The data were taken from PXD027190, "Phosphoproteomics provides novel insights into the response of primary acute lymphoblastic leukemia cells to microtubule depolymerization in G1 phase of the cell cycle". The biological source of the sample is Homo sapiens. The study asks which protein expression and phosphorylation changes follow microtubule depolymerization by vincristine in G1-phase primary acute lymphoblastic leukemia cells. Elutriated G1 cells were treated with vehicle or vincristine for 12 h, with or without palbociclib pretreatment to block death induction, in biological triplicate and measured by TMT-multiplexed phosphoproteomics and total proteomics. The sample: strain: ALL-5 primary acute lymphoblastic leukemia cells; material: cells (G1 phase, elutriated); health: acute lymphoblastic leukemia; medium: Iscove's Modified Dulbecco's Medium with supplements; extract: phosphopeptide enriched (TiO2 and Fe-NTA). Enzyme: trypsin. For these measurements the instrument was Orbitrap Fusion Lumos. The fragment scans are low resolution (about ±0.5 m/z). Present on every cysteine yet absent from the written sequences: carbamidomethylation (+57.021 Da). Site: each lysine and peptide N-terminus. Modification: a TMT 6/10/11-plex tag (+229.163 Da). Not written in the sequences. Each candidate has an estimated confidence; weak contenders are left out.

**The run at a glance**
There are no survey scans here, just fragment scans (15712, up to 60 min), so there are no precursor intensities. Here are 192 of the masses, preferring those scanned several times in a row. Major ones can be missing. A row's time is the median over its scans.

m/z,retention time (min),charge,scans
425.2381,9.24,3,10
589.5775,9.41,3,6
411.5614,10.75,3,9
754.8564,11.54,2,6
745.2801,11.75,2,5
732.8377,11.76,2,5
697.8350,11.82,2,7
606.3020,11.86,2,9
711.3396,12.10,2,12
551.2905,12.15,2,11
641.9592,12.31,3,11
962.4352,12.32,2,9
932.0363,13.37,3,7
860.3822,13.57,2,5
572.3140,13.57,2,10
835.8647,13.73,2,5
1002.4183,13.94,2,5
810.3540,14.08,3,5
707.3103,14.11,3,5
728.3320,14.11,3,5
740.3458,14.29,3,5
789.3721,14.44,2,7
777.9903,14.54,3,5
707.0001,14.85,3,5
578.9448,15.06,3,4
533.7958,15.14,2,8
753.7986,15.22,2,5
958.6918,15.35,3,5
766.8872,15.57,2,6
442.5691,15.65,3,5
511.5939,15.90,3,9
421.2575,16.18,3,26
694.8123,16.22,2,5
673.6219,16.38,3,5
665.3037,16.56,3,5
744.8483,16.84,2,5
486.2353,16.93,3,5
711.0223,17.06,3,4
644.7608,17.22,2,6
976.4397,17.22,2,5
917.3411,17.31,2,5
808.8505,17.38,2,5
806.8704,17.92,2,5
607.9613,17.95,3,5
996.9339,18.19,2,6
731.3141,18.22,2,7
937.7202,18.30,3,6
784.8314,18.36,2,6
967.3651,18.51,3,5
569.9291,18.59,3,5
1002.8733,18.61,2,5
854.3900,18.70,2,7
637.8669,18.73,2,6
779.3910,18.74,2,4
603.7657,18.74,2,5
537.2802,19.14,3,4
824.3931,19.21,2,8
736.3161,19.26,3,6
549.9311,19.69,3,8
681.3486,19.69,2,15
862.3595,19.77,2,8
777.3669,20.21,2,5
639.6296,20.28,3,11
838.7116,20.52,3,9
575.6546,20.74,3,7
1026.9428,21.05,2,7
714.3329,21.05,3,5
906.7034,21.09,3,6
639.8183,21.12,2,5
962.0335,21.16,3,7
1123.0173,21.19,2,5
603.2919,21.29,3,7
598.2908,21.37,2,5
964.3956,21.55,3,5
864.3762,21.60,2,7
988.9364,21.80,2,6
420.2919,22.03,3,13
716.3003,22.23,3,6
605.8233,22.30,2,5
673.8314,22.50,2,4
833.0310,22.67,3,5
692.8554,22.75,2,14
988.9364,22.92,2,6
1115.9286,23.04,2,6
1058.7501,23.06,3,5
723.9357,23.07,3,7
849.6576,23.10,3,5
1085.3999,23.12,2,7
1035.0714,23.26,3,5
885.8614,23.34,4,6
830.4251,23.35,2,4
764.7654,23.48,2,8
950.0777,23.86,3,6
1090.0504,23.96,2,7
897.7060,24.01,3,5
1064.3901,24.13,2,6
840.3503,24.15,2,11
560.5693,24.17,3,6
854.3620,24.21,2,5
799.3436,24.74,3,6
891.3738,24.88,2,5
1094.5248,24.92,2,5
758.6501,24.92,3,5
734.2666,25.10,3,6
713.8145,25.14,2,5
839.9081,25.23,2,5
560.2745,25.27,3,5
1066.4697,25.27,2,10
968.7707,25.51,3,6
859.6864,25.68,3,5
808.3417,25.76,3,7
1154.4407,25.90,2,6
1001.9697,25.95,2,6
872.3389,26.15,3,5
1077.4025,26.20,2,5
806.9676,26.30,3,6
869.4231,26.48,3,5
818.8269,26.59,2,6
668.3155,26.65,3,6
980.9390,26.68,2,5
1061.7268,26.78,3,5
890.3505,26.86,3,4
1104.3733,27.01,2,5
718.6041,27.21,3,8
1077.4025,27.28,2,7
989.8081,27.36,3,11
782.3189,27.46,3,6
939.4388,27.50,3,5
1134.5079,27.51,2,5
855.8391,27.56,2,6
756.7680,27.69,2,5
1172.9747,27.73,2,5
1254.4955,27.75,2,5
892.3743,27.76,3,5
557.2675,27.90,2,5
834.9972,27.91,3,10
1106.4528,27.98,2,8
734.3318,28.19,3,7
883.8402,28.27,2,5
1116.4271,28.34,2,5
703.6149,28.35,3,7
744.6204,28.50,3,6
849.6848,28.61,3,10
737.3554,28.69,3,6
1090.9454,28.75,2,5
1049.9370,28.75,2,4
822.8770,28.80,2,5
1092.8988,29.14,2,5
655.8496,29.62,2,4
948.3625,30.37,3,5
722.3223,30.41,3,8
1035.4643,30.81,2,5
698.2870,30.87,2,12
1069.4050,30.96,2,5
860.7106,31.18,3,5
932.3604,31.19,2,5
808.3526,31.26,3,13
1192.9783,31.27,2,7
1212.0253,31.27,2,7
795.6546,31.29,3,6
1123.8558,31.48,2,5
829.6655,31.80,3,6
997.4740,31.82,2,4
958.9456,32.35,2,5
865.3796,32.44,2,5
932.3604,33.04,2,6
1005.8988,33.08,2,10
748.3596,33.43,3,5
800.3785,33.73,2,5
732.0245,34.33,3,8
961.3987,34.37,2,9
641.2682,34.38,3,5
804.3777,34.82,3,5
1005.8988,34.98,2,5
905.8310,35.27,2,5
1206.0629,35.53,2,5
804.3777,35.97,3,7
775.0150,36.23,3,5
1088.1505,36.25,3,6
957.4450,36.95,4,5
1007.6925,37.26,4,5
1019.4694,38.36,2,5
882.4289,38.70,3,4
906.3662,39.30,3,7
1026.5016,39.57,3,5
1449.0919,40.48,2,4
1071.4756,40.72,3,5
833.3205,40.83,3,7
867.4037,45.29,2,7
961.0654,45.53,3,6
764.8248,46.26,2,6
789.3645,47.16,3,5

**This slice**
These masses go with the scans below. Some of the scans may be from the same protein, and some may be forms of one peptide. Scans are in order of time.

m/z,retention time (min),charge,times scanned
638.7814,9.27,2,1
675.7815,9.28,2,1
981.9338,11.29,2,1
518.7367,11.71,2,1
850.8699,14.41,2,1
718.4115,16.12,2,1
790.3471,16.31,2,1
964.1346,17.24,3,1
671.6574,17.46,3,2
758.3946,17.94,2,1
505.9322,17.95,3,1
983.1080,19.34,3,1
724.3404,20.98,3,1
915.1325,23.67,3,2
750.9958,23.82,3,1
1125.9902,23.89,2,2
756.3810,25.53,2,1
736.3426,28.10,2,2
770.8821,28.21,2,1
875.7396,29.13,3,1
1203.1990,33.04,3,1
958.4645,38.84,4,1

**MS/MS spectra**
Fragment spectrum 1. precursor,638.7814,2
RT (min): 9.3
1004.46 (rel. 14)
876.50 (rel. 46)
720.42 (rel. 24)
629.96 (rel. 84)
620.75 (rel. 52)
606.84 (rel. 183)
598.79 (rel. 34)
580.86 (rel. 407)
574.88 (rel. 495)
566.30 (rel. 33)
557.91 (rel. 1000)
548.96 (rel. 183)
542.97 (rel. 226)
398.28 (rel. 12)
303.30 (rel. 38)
Best hit: ANM(+15.99)ASSS(+79.97)QR 0.50; or ANM(+15.99)ASS(+79.97)SQR 0.35
Same sequence; the site is what is uncertain.
Peak assignments for the first candidate:
y2 303.30
b2-NH3 398.28
prec-H2O²⁺ 629.96
b5 720.42
b7-H3PO4 876.50
b8-H3PO4 1004.46

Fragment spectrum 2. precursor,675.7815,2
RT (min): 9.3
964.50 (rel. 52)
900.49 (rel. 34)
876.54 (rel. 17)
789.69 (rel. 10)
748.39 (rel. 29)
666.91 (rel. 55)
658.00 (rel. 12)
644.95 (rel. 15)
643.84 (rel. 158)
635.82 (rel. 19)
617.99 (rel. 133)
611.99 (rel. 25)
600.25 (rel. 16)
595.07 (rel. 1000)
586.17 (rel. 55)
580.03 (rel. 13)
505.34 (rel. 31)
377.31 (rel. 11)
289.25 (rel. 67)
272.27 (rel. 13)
Best hit: M(+15.99)SGSAS(+79.97)SENR 0.50; or M(+15.99)SGS(+79.97)ASSENR 0.30; or M(+15.99)S(+79.97)GSASSENR 0.10
Same sequence; the site is what is uncertain.
Peak assignments for the first candidate:
y2 289.25
b1 377.31
y4 505.34
prec-H2O²⁺ 666.91
b6-H3PO4 748.39
y9-H3PO4 876.54
b8-H3PO4 964.50

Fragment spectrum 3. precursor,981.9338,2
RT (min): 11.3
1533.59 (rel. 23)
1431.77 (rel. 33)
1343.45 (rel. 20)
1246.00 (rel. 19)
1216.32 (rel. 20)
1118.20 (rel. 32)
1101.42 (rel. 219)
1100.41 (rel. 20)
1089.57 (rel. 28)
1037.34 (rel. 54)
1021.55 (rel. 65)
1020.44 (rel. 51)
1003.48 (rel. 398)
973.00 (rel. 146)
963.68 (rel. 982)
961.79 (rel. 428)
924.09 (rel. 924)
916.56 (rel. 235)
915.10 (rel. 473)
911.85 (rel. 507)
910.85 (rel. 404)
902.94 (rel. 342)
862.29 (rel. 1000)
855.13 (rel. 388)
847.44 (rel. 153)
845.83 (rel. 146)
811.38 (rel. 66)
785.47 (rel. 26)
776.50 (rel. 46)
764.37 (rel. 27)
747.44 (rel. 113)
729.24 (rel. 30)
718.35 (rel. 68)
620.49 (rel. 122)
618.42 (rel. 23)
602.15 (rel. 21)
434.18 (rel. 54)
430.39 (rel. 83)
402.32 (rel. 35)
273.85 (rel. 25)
Best hit: AETSEDS(+79.97)ASRGETTGR 0.70; or AETSEDSAS(+79.97)RGETTGR 0.25
Same sequence; the site is what is uncertain.
Peak assignments for the first candidate:
a2 402.32
b2 430.39
y4 434.18
b4 618.42
y6 620.49
y14-H3PO4²⁺ 718.35
b5-H2O 729.24
b5 747.44
y7 776.50
b15-H3PO4²⁺ 845.83
b6 862.29
y9-H2O 916.56
prec-H2O²⁺ 973.00
y10-H3PO4 1003.48
b9-H3PO4 1089.57
b8 1100.41
y10 1101.42
b10 1343.45
b12-H3PO4 1431.77
y14 1533.59

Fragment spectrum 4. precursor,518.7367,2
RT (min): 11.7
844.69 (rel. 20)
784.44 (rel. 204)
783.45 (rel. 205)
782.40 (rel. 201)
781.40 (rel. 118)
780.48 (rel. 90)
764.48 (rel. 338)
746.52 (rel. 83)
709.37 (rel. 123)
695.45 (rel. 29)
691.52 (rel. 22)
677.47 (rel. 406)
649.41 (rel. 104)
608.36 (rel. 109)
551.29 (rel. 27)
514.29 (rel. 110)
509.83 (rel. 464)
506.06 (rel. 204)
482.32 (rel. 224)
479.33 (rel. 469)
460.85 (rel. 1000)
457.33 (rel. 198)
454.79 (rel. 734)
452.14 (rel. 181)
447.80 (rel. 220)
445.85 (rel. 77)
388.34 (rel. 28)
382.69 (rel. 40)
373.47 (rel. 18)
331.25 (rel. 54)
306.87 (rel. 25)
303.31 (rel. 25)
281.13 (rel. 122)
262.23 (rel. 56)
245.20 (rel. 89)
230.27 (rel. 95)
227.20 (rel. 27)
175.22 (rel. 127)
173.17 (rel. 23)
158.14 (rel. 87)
Best hit: TGS(+79.97)GYSR 0.99
Peak assignments:
y1-NH3 158.14
y1 175.22
y2-NH3 245.20
y2 262.23
a1 303.31
b1 331.25
b2 388.34
b3-H3PO4 457.33
y4 482.32
prec-H2O²⁺ 509.83
b4-H3PO4 514.29
y5-H3PO4 551.29
y6-H3PO4 608.36
y5 649.41
b5-H3PO4 677.47
b6-H3PO4 764.48

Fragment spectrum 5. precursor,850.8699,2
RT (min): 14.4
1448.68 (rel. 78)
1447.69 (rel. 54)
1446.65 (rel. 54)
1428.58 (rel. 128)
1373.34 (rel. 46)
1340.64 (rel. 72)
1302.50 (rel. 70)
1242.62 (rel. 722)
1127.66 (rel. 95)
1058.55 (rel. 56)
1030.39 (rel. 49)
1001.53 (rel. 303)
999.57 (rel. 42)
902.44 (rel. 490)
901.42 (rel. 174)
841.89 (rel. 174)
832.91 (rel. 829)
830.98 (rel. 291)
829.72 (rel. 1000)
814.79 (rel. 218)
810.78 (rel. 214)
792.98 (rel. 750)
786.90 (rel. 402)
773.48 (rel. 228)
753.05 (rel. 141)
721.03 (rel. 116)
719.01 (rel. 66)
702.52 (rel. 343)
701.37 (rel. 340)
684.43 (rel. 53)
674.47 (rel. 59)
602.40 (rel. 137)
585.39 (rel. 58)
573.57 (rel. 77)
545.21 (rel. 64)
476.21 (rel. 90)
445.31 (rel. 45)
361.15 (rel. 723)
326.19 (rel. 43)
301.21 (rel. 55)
Best hit: AGSQEAEVGS(+79.97)DGER 0.99
Peak assignments:
b1 301.21
y3 361.15
b3 445.31
y4 476.21
y5-H3PO4 545.21
y6-H3PO4 602.40
a5 674.47
b5-H2O 684.43
y7-H3PO4 701.37
b5 702.52
b6 773.48
prec-H2O²⁺ 841.89
y9-H3PO4 901.42
b7 902.44
y9 999.57
b8 1001.53
y10-H3PO4 1030.39
b9 1058.55
b10-H3PO4 1127.66
b11-H3PO4 1242.62
y13-H3PO4 1302.50
b11 1340.64
b13-H3PO4 1428.58

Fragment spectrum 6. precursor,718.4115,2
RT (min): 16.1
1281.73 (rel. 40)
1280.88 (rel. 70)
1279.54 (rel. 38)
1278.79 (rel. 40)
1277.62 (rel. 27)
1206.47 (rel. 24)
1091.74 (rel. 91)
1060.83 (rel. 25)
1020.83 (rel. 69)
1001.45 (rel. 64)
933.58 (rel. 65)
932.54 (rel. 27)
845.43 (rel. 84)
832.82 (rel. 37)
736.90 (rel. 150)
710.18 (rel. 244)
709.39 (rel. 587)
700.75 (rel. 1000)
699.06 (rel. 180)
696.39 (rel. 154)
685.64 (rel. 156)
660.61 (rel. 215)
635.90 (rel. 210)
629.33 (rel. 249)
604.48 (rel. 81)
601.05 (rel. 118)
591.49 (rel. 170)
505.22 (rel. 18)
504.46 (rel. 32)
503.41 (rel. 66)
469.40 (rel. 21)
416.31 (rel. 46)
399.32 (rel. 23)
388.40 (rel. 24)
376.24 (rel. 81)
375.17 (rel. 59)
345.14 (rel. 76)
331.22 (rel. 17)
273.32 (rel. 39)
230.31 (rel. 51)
Best hit: DASTLQSQK 0.99
Peak assignments:
b1 345.14
y1 376.24
a2 388.40
b2-NH3 399.32
b2 416.31
b3 503.41
y3 591.49
b4 604.48
prec-H2O²⁺ 709.39
b6 845.43
b7 932.54
y6 933.58
y7 1020.83
b8 1060.83
y8 1091.74

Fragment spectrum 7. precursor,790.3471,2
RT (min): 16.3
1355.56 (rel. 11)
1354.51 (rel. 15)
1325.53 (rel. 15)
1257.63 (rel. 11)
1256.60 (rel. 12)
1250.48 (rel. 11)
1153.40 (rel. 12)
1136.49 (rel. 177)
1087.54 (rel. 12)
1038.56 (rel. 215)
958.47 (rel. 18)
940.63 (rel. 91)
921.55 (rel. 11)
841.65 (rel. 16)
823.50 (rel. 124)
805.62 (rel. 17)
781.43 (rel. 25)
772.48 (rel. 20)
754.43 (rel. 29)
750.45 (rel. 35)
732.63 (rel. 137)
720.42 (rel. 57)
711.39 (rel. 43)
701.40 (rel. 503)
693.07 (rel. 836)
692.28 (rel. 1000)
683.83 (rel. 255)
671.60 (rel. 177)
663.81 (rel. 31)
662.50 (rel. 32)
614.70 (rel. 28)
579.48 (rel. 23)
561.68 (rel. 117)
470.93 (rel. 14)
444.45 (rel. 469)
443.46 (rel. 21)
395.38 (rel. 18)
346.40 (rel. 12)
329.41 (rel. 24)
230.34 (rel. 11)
Best hit: VDGPRS(+79.97)PS(+79.97)YGR 0.95
Peak assignments:
b1 329.41
y3 395.38
b2 444.45
b5 754.43
prec-H2O²⁺ 781.43
b6-H3PO4 823.50
b6 921.55
y9-H3PO4 1038.56
y9 1136.49

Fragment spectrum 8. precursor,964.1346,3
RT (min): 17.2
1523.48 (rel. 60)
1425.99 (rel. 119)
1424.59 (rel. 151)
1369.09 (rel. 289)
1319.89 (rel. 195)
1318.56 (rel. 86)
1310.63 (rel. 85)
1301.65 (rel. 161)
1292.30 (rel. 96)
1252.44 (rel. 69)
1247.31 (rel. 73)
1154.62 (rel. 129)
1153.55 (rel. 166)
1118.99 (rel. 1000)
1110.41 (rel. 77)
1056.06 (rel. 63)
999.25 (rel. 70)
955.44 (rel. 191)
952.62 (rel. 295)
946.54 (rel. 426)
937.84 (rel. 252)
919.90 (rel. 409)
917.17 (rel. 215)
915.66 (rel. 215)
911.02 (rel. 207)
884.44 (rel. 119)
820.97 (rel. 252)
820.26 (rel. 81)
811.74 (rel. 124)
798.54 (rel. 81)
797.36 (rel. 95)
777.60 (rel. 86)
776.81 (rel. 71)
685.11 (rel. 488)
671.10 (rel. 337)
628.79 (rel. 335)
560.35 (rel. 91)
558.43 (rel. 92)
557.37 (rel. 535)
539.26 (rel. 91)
Best hit: ATASPRPSSGNIPSSPTASGGGS(+79.97)PTSPR 0.75; or ATASPRPSSGNIPSSPTASGGGSPTS(+79.97)PR 0.10
Same sequence; the site is what is uncertain.
Peak assignments for the first candidate:
y5 557.37
y5+i 558.43
b11²⁺ 628.79
b12²⁺ 685.11
b15-H2O²⁺ 811.74
b17²⁺ 919.90
b18²⁺ 955.44
b23-H3PO4²⁺ 1118.99
b12 1369.09
y15 1425.99

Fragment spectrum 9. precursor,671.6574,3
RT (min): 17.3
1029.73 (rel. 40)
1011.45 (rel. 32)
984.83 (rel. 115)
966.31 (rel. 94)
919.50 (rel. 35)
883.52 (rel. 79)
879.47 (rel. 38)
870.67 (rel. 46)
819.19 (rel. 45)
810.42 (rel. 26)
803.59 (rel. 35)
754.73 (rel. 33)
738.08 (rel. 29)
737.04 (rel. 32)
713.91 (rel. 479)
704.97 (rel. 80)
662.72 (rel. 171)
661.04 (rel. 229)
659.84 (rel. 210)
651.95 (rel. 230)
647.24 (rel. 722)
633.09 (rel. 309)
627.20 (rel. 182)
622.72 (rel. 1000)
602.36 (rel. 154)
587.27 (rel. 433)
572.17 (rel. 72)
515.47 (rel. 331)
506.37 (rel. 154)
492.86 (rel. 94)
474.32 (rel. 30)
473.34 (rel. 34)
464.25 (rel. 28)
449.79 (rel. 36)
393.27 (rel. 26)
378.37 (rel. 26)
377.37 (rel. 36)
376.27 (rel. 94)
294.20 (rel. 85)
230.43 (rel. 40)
Best hit: SS(+79.97)AEAQTPEDTPNK 0.55; or S(+79.97)SAEAQTPEDTPNK 0.35
Same sequence; the site is what is uncertain.
Peak assignments for the first candidate:
y1 376.27
y2-NH3 473.34
y7-H2O²⁺ 506.37
y7²⁺ 515.47
y3 587.27
b11-H2O²⁺ 704.97
b11²⁺ 713.91
y5 803.59
b13-H2O²⁺ 810.42
b6 883.52
y7 1029.73

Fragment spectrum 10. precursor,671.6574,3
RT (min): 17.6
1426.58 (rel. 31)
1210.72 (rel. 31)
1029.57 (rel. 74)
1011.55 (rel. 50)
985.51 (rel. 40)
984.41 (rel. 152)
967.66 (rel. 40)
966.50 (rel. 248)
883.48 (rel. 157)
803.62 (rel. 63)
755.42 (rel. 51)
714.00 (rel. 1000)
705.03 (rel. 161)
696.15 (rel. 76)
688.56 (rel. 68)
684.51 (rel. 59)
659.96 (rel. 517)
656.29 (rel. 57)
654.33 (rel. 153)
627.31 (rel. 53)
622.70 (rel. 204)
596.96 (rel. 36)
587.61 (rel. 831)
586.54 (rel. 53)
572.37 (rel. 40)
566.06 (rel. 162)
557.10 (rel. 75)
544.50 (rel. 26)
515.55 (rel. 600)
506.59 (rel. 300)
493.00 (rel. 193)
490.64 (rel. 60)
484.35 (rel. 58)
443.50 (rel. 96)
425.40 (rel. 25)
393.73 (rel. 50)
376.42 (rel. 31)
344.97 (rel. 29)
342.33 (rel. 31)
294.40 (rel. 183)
Best hit: SS(+79.97)AEAQTPEDTPNK 0.65; or S(+79.97)SAEAQTPEDTPNK 0.35
Same sequence; the site is what is uncertain.
Peak assignments for the first candidate:
y3²⁺ 294.40
y4²⁺ 344.97
y1 376.42
b2 484.35
y2 490.64
b7²⁺ 493.00
y7-H2O²⁺ 506.59
y7²⁺ 515.55
y8²⁺ 566.06
b4-H3PO4 586.54
y3 587.61
b9-H2O²⁺ 596.96
b10-H2O²⁺ 654.33
b4 684.51
y4 688.56
b11-H2O²⁺ 705.03
b11²⁺ 714.00
b5 755.42
y5 803.62
b6 883.48
b7-H2O 966.50
b7-H2O+i 967.66
b7 984.41
b7+i 985.51
y7 1029.57
b9 1210.72
b11 1426.58

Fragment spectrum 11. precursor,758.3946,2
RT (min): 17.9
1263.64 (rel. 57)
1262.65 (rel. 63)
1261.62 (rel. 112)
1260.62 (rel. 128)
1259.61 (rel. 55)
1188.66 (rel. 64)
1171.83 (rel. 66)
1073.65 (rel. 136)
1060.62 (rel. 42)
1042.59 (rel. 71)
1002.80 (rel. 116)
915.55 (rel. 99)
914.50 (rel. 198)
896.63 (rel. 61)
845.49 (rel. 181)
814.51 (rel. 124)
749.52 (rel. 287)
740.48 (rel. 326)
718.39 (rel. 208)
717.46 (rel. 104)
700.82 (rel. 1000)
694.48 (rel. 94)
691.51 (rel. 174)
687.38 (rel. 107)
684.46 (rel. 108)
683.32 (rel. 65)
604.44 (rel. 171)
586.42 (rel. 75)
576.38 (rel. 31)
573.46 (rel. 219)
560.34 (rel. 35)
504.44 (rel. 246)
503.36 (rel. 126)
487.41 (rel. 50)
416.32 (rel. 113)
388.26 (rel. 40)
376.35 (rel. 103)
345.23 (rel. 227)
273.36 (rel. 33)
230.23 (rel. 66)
Against scan 6, the neutral mass is about 79.97 Da heavier. Shared peaks include that scan's b1, b2, b3, b4, b6 and y1. Moved by the same mass: that scan's y8 to 1171.83.
Best hit: DASTLQS(+79.97)QK 0.99
Peak assignments:
b1 345.23
y1 376.35
a2 388.26
b2 416.32
y2-NH3 487.41
b3 503.36
y2 504.44
y3-H3PO4 573.46
a4 576.38
b4 604.44
b5 717.46
prec-H2O²⁺ 749.52
y5-H3PO4 814.51
b6 845.49
b7-H3PO4 914.50
y7-H3PO4 1002.80
b8-H3PO4 1042.59
y8-H3PO4 1073.65
y8 1171.83

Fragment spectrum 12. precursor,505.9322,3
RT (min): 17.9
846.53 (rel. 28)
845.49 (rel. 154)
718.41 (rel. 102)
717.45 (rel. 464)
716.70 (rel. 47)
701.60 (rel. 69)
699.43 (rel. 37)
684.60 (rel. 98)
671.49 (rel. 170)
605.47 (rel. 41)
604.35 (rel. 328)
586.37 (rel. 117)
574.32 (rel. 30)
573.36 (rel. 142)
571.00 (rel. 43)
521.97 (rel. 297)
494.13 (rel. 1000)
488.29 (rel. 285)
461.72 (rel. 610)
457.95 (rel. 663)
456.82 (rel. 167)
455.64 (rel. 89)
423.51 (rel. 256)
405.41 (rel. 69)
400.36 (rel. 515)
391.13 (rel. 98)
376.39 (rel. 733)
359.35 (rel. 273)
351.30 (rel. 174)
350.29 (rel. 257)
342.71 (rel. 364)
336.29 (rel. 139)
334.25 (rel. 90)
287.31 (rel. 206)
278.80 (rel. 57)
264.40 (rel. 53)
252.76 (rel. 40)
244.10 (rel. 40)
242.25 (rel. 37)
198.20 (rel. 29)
The same neutral mass as scan 11, at another charge and at about the same time. Shared peaks include that scan's b4, b5, b6 and y1.
Best hit: DASTLQS(+79.97)QK 0.99
Peak assignments:
y2²⁺ 252.76
y3-H3PO4²⁺ 287.31
y3²⁺ 336.29
b5-H2O²⁺ 350.29
b5²⁺ 359.35
y1 376.39
y4²⁺ 400.36
b6²⁺ 423.51
y5²⁺ 456.82
b7-H3PO4²⁺ 457.95
b8-H3PO4²⁺ 521.97
b8²⁺ 571.00
y3-H3PO4 573.36
y3-H3PO4+i 574.32
y8²⁺ or b4-H2O 586.37
b4 604.35
b4+i 605.47
y3 671.49
b5-H2O 699.43
y4-H3PO4 701.60
b5 717.45
b5+i 718.41
b6 845.49
b6+i 846.53

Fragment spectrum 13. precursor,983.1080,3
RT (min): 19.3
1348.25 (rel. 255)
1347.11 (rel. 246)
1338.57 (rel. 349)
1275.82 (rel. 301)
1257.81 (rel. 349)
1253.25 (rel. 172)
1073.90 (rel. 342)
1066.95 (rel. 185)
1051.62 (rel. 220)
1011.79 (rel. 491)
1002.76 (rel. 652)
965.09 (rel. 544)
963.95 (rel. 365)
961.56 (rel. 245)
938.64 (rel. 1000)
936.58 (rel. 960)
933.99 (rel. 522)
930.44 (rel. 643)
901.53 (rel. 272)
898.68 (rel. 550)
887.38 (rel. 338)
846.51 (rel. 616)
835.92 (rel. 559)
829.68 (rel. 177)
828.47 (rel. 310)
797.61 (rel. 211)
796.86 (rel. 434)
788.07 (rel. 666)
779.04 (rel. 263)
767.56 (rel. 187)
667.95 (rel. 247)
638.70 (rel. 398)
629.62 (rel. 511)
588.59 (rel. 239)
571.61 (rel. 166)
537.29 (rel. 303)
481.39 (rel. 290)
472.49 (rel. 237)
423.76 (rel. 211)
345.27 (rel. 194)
Best hit: DIKEES(+79.97)DEEEEDDEESGRLR 0.99
Peak assignments:
b1 345.27
y7²⁺ 423.76
y8²⁺ 481.39
b5²⁺ 537.29
y5 588.59
b7-H3PO4²⁺ 629.62
y11²⁺ 667.95
y13²⁺ 796.86
y7 846.51
b11-H3PO4²⁺ or b18³⁺ 887.38
b11²⁺ 936.58
y8 961.56
y16²⁺ or b13-H3PO4²⁺ 1002.76
b13²⁺ 1051.62
y17²⁺ or b14-H3PO4²⁺ 1066.95
b7-H3PO4 1257.81
b19-H3PO4²⁺ or b7-NH3 1338.57

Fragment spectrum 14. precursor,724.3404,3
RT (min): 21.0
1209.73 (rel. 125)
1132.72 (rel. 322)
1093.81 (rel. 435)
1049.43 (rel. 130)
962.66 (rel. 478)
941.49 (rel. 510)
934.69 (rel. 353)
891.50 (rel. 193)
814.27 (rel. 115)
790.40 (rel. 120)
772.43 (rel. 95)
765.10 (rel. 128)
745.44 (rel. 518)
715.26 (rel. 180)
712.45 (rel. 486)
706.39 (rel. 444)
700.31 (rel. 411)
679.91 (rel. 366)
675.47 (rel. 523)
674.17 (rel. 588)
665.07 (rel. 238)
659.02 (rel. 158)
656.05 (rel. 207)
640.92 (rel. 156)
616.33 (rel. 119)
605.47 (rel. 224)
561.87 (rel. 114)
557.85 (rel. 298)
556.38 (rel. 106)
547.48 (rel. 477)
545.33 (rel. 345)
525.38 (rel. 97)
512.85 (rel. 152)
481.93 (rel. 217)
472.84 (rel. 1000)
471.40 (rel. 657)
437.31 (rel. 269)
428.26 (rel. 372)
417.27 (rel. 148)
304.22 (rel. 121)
Best hit: SPSDSSTAST(+79.97)PVAEQIER 0.98
Peak assignments:
y2 304.22
y3 417.27
y8²⁺ 471.40
b8²⁺ 481.93
y9-H3PO4²⁺ 512.85
b9²⁺ 525.38
y4 545.33
y10-H3PO4²⁺ 556.38
y9²⁺ 561.87
y10²⁺ 605.47
b4 616.33
y11²⁺ 640.92
b12-H3PO4²⁺ 665.07
b13-H3PO4²⁺ 700.31
y6 745.44
b14-H3PO4²⁺ 765.10
b6-H2O 772.43
b6 790.40
b14²⁺ 814.27
b7 891.50
b16²⁺ 934.69
y8 941.49
b9 1049.43
y10 1209.73

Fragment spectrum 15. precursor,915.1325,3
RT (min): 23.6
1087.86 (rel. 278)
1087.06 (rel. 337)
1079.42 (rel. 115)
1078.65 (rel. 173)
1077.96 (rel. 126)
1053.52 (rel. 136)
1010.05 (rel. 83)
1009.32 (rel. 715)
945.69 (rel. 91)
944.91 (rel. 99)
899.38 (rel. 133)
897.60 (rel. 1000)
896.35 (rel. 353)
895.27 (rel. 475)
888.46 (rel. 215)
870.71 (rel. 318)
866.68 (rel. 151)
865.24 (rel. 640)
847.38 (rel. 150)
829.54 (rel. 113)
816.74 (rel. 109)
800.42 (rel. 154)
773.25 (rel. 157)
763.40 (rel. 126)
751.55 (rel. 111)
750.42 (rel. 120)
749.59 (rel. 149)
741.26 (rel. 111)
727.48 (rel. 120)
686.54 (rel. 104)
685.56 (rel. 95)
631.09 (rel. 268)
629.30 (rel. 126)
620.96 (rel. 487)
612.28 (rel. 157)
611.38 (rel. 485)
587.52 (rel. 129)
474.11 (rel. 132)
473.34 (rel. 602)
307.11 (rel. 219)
Best hit: KPLSLAGDEETECQSS(+79.97)PK 0.90; or KPLSLAGDEETECQS(+79.97)SPK 0.10
Same sequence; the site is what is uncertain.
Peak assignments for the first candidate:
y2 473.34
b1 587.52
b8²⁺ 620.96
y4-H3PO4 629.30
b9²⁺ 685.56
y4 727.48
b11²⁺ 800.42
y12-H2O²⁺ 829.54
b12²⁺ 865.24
b4-H2O 866.68
b13²⁺ 944.91
b14²⁺ 1009.32
b16-H3PO4²⁺ 1087.06

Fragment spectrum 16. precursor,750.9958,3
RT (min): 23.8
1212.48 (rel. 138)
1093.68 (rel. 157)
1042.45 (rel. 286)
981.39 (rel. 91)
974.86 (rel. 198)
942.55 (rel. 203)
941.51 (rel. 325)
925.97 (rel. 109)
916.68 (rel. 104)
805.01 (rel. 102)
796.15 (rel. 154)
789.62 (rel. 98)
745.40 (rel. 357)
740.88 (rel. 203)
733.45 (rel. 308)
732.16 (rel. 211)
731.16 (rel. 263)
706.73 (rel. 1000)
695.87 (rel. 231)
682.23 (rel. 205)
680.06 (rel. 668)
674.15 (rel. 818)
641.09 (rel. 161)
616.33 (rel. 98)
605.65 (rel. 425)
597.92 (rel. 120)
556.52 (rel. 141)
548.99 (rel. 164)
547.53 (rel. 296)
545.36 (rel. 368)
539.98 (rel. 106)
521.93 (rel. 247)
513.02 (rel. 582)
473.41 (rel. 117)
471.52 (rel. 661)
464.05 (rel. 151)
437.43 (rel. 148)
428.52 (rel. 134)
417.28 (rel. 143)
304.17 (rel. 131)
Best hit: S(+79.97)PSDSS(+79.97)TASTPVAEQIER 0.15; or S(+79.97)PSDS(+79.97)STASTPVAEQIER 0.10; or SPSDS(+79.97)S(+79.97)TASTPVAEQIER 0.10; or S(+79.97)PSDSST(+79.97)ASTPVAEQIER 0.05
Same sequence; the site is what is uncertain.
Peak assignments for the first candidate:
y2 304.17
y3 417.28
y8²⁺ 471.52
y9²⁺ 521.93
y4 545.36
b9-H3PO4²⁺ or y10-H2O²⁺ 556.52
b9²⁺ 605.65
y5 674.15
y6 745.40
b13²⁺ 789.62
b14-H3PO4²⁺ 805.01
y8 941.51
y8+i 942.55
b16²⁺ 974.86
y9 1042.45
b10-H3PO4 1212.48

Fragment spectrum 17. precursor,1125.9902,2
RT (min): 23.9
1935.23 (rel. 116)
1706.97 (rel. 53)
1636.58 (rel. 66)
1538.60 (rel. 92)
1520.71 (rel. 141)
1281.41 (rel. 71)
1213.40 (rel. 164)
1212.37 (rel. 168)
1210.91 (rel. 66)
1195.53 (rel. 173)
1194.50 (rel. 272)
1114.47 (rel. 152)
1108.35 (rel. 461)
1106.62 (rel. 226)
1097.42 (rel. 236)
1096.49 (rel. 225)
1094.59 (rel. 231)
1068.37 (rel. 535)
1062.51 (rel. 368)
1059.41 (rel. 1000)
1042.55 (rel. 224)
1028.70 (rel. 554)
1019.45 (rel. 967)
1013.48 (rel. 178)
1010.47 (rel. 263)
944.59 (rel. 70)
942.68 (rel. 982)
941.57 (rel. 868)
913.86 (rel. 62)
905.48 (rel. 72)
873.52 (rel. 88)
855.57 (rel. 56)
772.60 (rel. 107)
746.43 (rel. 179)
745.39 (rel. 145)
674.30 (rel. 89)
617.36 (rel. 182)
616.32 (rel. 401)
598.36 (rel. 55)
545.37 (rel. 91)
Best hit: SPSDSS(+79.97)TAS(+79.97)TPVAEQIER 0.20; or SPSDSS(+79.97)TAST(+79.97)PVAEQIER 0.20; or SPSDS(+79.97)STAS(+79.97)TPVAEQIER 0.15; or SPSDS(+79.97)STAST(+79.97)PVAEQIER 0.15
Same sequence; the site is what is uncertain.
Peak assignments for the first candidate:
y4 545.37
b4-H2O 598.36
b4 616.32
b4+i 617.36
y5 674.30
y6 745.39
b7-H3PO4 873.52
y8 941.57
b8-H3PO4 944.59
y9 1042.55
b10-H3PO4 1212.37

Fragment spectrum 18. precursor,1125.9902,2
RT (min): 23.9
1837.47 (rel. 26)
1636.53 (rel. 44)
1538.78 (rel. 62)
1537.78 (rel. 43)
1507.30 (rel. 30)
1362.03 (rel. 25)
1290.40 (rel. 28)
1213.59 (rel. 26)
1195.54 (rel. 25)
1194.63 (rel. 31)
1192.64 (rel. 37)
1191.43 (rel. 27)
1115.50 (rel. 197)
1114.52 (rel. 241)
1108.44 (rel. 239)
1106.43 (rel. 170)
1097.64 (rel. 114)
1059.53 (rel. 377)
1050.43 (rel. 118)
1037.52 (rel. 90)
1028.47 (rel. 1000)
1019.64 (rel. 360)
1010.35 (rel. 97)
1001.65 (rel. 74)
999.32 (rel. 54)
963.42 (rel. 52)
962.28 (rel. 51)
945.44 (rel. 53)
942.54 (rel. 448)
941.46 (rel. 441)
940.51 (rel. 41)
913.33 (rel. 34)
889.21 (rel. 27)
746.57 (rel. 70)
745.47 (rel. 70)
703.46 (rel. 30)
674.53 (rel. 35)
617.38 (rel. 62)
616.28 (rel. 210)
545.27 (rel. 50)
Relative to scan 14, this peptide measures about 79.97 Da heavier. The peaks in common include that scan's b4, y4, y6 and y8.
Best hit: SPSDSSTAS(+79.97)T(+79.97)PVAEQIER 0.65; or SPSDSS(+79.97)TAST(+79.97)PVAEQIER 0.10
Same sequence; the site is what is uncertain.
Peak assignments for the first candidate:
y4 545.27
b4 616.28
b4+i 617.38
b5 703.46
y6 745.47
y8 941.46
b8-NH3 945.44
y10-H3PO4 1191.43
y14-H3PO4 1537.78

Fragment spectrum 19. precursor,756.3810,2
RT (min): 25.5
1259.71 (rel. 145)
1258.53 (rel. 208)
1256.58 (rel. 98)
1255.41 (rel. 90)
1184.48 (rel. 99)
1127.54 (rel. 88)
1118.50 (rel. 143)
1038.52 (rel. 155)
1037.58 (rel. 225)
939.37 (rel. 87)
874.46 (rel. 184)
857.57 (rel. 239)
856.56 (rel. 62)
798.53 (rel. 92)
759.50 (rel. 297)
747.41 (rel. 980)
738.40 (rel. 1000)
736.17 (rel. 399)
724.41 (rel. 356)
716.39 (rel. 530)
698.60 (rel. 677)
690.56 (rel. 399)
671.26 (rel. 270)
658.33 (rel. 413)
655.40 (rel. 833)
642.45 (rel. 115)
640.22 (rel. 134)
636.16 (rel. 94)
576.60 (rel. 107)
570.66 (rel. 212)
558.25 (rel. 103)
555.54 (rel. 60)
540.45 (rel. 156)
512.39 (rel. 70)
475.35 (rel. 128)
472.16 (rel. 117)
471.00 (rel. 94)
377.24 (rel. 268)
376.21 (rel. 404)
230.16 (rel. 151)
Best hit: FYDS(+79.97)NTVK 0.95; or FYDSNT(+79.97)VK 0.05
Same sequence; the site is what is uncertain.
Peak assignments for the first candidate:
y1 376.21
y2 475.35
a2 512.39
b2 540.45
y3 576.60
b3 655.40
y4 690.56
b4-H3PO4 724.41
prec-H2O²⁺ 747.41
y5-H3PO4 759.50
y5 857.57
y6-H3PO4 874.46
b6-H3PO4 939.37
b6 or y7-H3PO4 1037.58
b7-H2O or y7-NH3 1118.50

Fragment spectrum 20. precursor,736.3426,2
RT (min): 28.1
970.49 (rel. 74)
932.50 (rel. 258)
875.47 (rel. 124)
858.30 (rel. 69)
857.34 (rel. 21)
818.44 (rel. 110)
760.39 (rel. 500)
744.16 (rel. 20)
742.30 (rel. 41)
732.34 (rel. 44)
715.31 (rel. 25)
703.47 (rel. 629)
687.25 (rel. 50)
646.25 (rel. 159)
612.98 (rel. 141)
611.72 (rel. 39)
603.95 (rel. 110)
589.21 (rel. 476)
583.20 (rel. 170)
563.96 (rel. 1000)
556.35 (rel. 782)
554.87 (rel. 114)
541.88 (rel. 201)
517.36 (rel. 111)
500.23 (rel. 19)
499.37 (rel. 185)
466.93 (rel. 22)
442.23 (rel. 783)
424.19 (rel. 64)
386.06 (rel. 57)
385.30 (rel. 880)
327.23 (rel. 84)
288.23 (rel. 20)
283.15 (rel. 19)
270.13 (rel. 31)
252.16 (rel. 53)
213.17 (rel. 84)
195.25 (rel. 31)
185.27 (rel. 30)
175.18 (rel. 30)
Best hit: SHEGETAY(+79.97)IR 0.65; or SHEGET(+79.97)AYIR 0.15; or S(+79.97)HEGETAYIR 0.10
Same sequence; the site is what is uncertain.
Peak assignments for the first candidate:
y1 175.18
y2-H2O 270.13
y2 288.23
b5²⁺ 385.30
b3 583.20
y5 703.47

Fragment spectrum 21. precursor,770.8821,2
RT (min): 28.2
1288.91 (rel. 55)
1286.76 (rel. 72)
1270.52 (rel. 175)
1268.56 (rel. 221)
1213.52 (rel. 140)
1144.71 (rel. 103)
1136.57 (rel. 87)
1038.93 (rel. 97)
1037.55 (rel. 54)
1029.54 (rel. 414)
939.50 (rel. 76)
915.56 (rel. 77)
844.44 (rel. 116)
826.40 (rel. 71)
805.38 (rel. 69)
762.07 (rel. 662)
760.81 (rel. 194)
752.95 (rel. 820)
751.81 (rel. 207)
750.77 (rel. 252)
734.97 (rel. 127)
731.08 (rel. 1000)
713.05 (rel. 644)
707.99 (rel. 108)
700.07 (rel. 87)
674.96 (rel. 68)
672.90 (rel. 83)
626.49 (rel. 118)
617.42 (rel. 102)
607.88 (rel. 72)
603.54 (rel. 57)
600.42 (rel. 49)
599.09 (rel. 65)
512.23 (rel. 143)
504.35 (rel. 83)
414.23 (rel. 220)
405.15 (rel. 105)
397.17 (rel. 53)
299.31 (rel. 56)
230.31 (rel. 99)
Best hit: S(+79.97)DNALNLVTER 0.99
Peak assignments:
b1 397.17
y3 405.15
b2-H3PO4 414.23
y4 504.35
b2 512.23
b4-H3PO4 599.09
y5-NH3 600.42
y5 617.42
b3 626.49
y6 731.08
prec-H2O²⁺ 762.07
b6-H3PO4 826.40
y7 844.44
y8 915.56
b7-H3PO4 939.50
y9 1029.54
b7 1037.55
b8 1136.57
y10 1144.71
b10-H3PO4 1268.56

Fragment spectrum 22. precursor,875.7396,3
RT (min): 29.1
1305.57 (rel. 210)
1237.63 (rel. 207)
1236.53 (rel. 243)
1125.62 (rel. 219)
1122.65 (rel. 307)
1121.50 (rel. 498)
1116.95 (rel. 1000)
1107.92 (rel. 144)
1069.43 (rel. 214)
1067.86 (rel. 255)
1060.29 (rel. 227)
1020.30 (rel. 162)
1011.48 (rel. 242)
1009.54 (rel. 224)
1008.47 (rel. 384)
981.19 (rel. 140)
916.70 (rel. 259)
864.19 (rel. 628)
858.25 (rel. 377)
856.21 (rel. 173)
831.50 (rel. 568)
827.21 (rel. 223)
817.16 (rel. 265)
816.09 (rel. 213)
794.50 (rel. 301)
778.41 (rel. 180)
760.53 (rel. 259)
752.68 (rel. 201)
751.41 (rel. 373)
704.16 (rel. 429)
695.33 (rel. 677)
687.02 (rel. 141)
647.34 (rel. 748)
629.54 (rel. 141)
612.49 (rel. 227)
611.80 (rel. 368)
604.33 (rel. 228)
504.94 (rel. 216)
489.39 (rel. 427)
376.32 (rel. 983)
Best hit: SASEFQELDS(+79.97)PDDTM(+15.99)GTIK 0.98
Peak assignments:
y1 376.32
y2 489.39
b7²⁺ 504.94
b4 604.33
y9²⁺ 611.80
y4 647.34
y10²⁺ 695.33
b5 751.41
y11²⁺ 752.68
y12-H3PO4²⁺ 760.53
y5 794.50
b13-H3PO4²⁺ 817.16
b14²⁺ 916.70
b15-H2O²⁺ 981.19
b7 1008.47
b7+i 1009.54
y15²⁺ 1011.48
b17-H3PO4²⁺ 1020.30
b8 1121.50
b8+i 1122.65
y8 1125.62
b9 1236.53
b9+i 1237.63
b10-H3PO4 1305.57

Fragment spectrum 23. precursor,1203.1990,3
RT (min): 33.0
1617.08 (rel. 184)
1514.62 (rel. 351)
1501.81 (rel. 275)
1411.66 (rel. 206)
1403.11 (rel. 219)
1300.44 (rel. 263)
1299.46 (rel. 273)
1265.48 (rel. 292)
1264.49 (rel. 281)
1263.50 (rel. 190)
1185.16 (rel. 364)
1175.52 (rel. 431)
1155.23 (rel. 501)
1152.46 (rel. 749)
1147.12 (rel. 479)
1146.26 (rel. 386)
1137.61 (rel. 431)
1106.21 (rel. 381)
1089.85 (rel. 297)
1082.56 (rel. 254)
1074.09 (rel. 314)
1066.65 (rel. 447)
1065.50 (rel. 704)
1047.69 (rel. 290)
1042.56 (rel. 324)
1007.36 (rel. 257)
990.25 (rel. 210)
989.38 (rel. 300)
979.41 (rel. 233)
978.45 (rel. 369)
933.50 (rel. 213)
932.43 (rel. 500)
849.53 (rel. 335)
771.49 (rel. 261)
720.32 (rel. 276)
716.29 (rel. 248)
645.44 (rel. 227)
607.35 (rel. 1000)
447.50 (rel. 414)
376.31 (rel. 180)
Best hit: EGTQASEGYFS(+79.97)QSQEEEFAQSEELCAK 0.55; or EGTQASEGYFSQS(+79.97)QEEEFAQSEELCAK 0.45
Same sequence; the site is what is uncertain.
Peak assignments for the first candidate:
y1 376.31
y3 607.35
b4 645.44
b5 716.29
y4 720.32
y5 849.53
b7 932.43
b7+i 933.50
y6 978.45
y6+i 979.41
b8 989.38
b8+i 990.25
y15²⁺ 1007.36
y7 1065.50
y7+i 1066.65
b17-H2O²⁺ 1089.85
y17-H3PO4²⁺ 1106.21
b9 1152.46
y17²⁺ 1155.23
y8-H2O 1175.52
b20-H2O²⁺ or b20-NH3²⁺ 1263.50
y9 1264.49
b10 1299.46
b10+i 1300.44
y21²⁺ 1403.11
y10 1411.66
b26²⁺ 1617.08

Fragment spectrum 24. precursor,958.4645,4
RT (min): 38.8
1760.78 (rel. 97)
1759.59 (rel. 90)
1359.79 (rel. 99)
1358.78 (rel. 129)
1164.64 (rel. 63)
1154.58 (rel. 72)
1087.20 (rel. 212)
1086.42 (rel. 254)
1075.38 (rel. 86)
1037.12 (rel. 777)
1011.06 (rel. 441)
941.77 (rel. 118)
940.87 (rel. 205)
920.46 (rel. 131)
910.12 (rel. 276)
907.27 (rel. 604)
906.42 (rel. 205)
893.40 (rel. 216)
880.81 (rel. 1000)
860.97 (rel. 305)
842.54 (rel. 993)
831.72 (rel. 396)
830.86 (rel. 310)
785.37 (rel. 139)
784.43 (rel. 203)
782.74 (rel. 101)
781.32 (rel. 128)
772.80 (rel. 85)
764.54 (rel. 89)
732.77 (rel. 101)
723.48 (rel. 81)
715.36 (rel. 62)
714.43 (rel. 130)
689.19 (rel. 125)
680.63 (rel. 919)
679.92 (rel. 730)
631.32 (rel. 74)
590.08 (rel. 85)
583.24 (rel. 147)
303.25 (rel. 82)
Best hit: FQNSS(+79.97)VEDDDDVVFIEPVQPPPPSVPVVADQR 0.50; or FQNS(+79.97)SVEDDDDVVFIEPVQPPPPSVPVVADQR 0.40
Same sequence; the site is what is uncertain.
Peak assignments for the first candidate:
y2 303.25
y11²⁺ 583.24
y12²⁺ 631.32
y13²⁺ 679.92
b11²⁺ 781.32
y7 784.43
b12²⁺ 830.86
y17²⁺ 906.42
b16²⁺ 1075.38
y20²⁺ 1086.42
y11 1164.64
y13 1358.78
y13+i 1359.79
b13 1759.59
b13+i 1760.78

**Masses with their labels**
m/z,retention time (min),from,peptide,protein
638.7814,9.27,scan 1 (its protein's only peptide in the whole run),ANM(+15.99)ASSS(+79.97)QR (site uncertain),CETN2 (rests on one peptide)
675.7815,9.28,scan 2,M(+15.99)SGSAS(+79.97)SENR (site uncertain),TGOLN2
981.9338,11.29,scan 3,AETSEDS(+79.97)ASRGETTGR (site uncertain),ZKSCAN1
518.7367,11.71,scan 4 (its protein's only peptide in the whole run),TGS(+79.97)GYSR,FAM120B (rests on one peptide)
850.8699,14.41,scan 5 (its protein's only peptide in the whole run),AGSQEAEVGS(+79.97)DGER,FBXO10 (rests on one peptide)
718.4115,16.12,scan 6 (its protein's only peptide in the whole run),DASTLQSQK,HMGN4 (rests on one peptide)
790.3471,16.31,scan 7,VDGPRS(+79.97)PS(+79.97)YGR,SRSF1
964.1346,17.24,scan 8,ATASPRPSSGNIPSSPTASGGGS(+79.97)PTSPR (uncertain),"BIN2, if the peptide is right"
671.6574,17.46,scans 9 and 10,SS(+79.97)AEAQTPEDTPNK (site uncertain),TGOLN2
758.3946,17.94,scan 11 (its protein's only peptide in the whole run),DASTLQS(+79.97)QK,HMGN4 (rests on one peptide)
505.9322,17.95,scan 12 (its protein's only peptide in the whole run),DASTLQS(+79.97)QK,HMGN4 (rests on one peptide)
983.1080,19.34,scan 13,DIKEES(+79.97)DEEEEDDEESGRLR,RBM33
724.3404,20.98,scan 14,SPSDSSTAST(+79.97)PVAEQIER,DBN1
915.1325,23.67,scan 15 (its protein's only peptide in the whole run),KPLSLAGDEETECQSS(+79.97)PK (site uncertain),TRPT1 (rests on one peptide)
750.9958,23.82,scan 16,S(+79.97)PSDSS(+79.97)TASTPVAEQIER (only a guess),"DBN1, if the peptide is right"
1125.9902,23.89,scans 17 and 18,SPSDSSTAS(+79.97)T(+79.97)PVAEQIER (uncertain),"DBN1, if the peptide is right"
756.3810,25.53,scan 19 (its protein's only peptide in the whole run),FYDS(+79.97)NTVK (site uncertain),PAK2 (rests on one peptide)
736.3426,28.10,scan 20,SHEGETAY(+79.97)IR (site uncertain),SRSF1
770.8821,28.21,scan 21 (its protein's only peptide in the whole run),S(+79.97)DNALNLVTER,PRICKLE1 (rests on one peptide)
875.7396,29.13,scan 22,SASEFQELDS(+79.97)PDDTM(+15.99)GTIK,MAP4K2
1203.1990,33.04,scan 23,EGTQASEGYFS(+79.97)QSQEEEFAQSEELCAK (site uncertain),DBN1
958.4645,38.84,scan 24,FQNSS(+79.97)VEDDDDVVFIEPVQPPPPSVPVVADQR (site uncertain),ZMYM2

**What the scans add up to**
- Scans 2, 9 and 10: 2 peptides of Trans-Golgi network integral membrane protein 2 (TGOLN2, O43493). These scans cover residues 70-83 and 346-355 of its 437 residues.
- Scans 7 and 20: 2 peptides of Serine/arginine-rich splicing factor 1 (SRSF1, Q07955). These scans cover residues 182-191 and 194-204 of its 248 residues.
- Scans 14 and 23: 2 peptides of Drebrin (DBN1, Q16643). These scans cover residues 337-354 and 589-615 of its 649 residues. Scans 16, 17 and 18 may belong here too.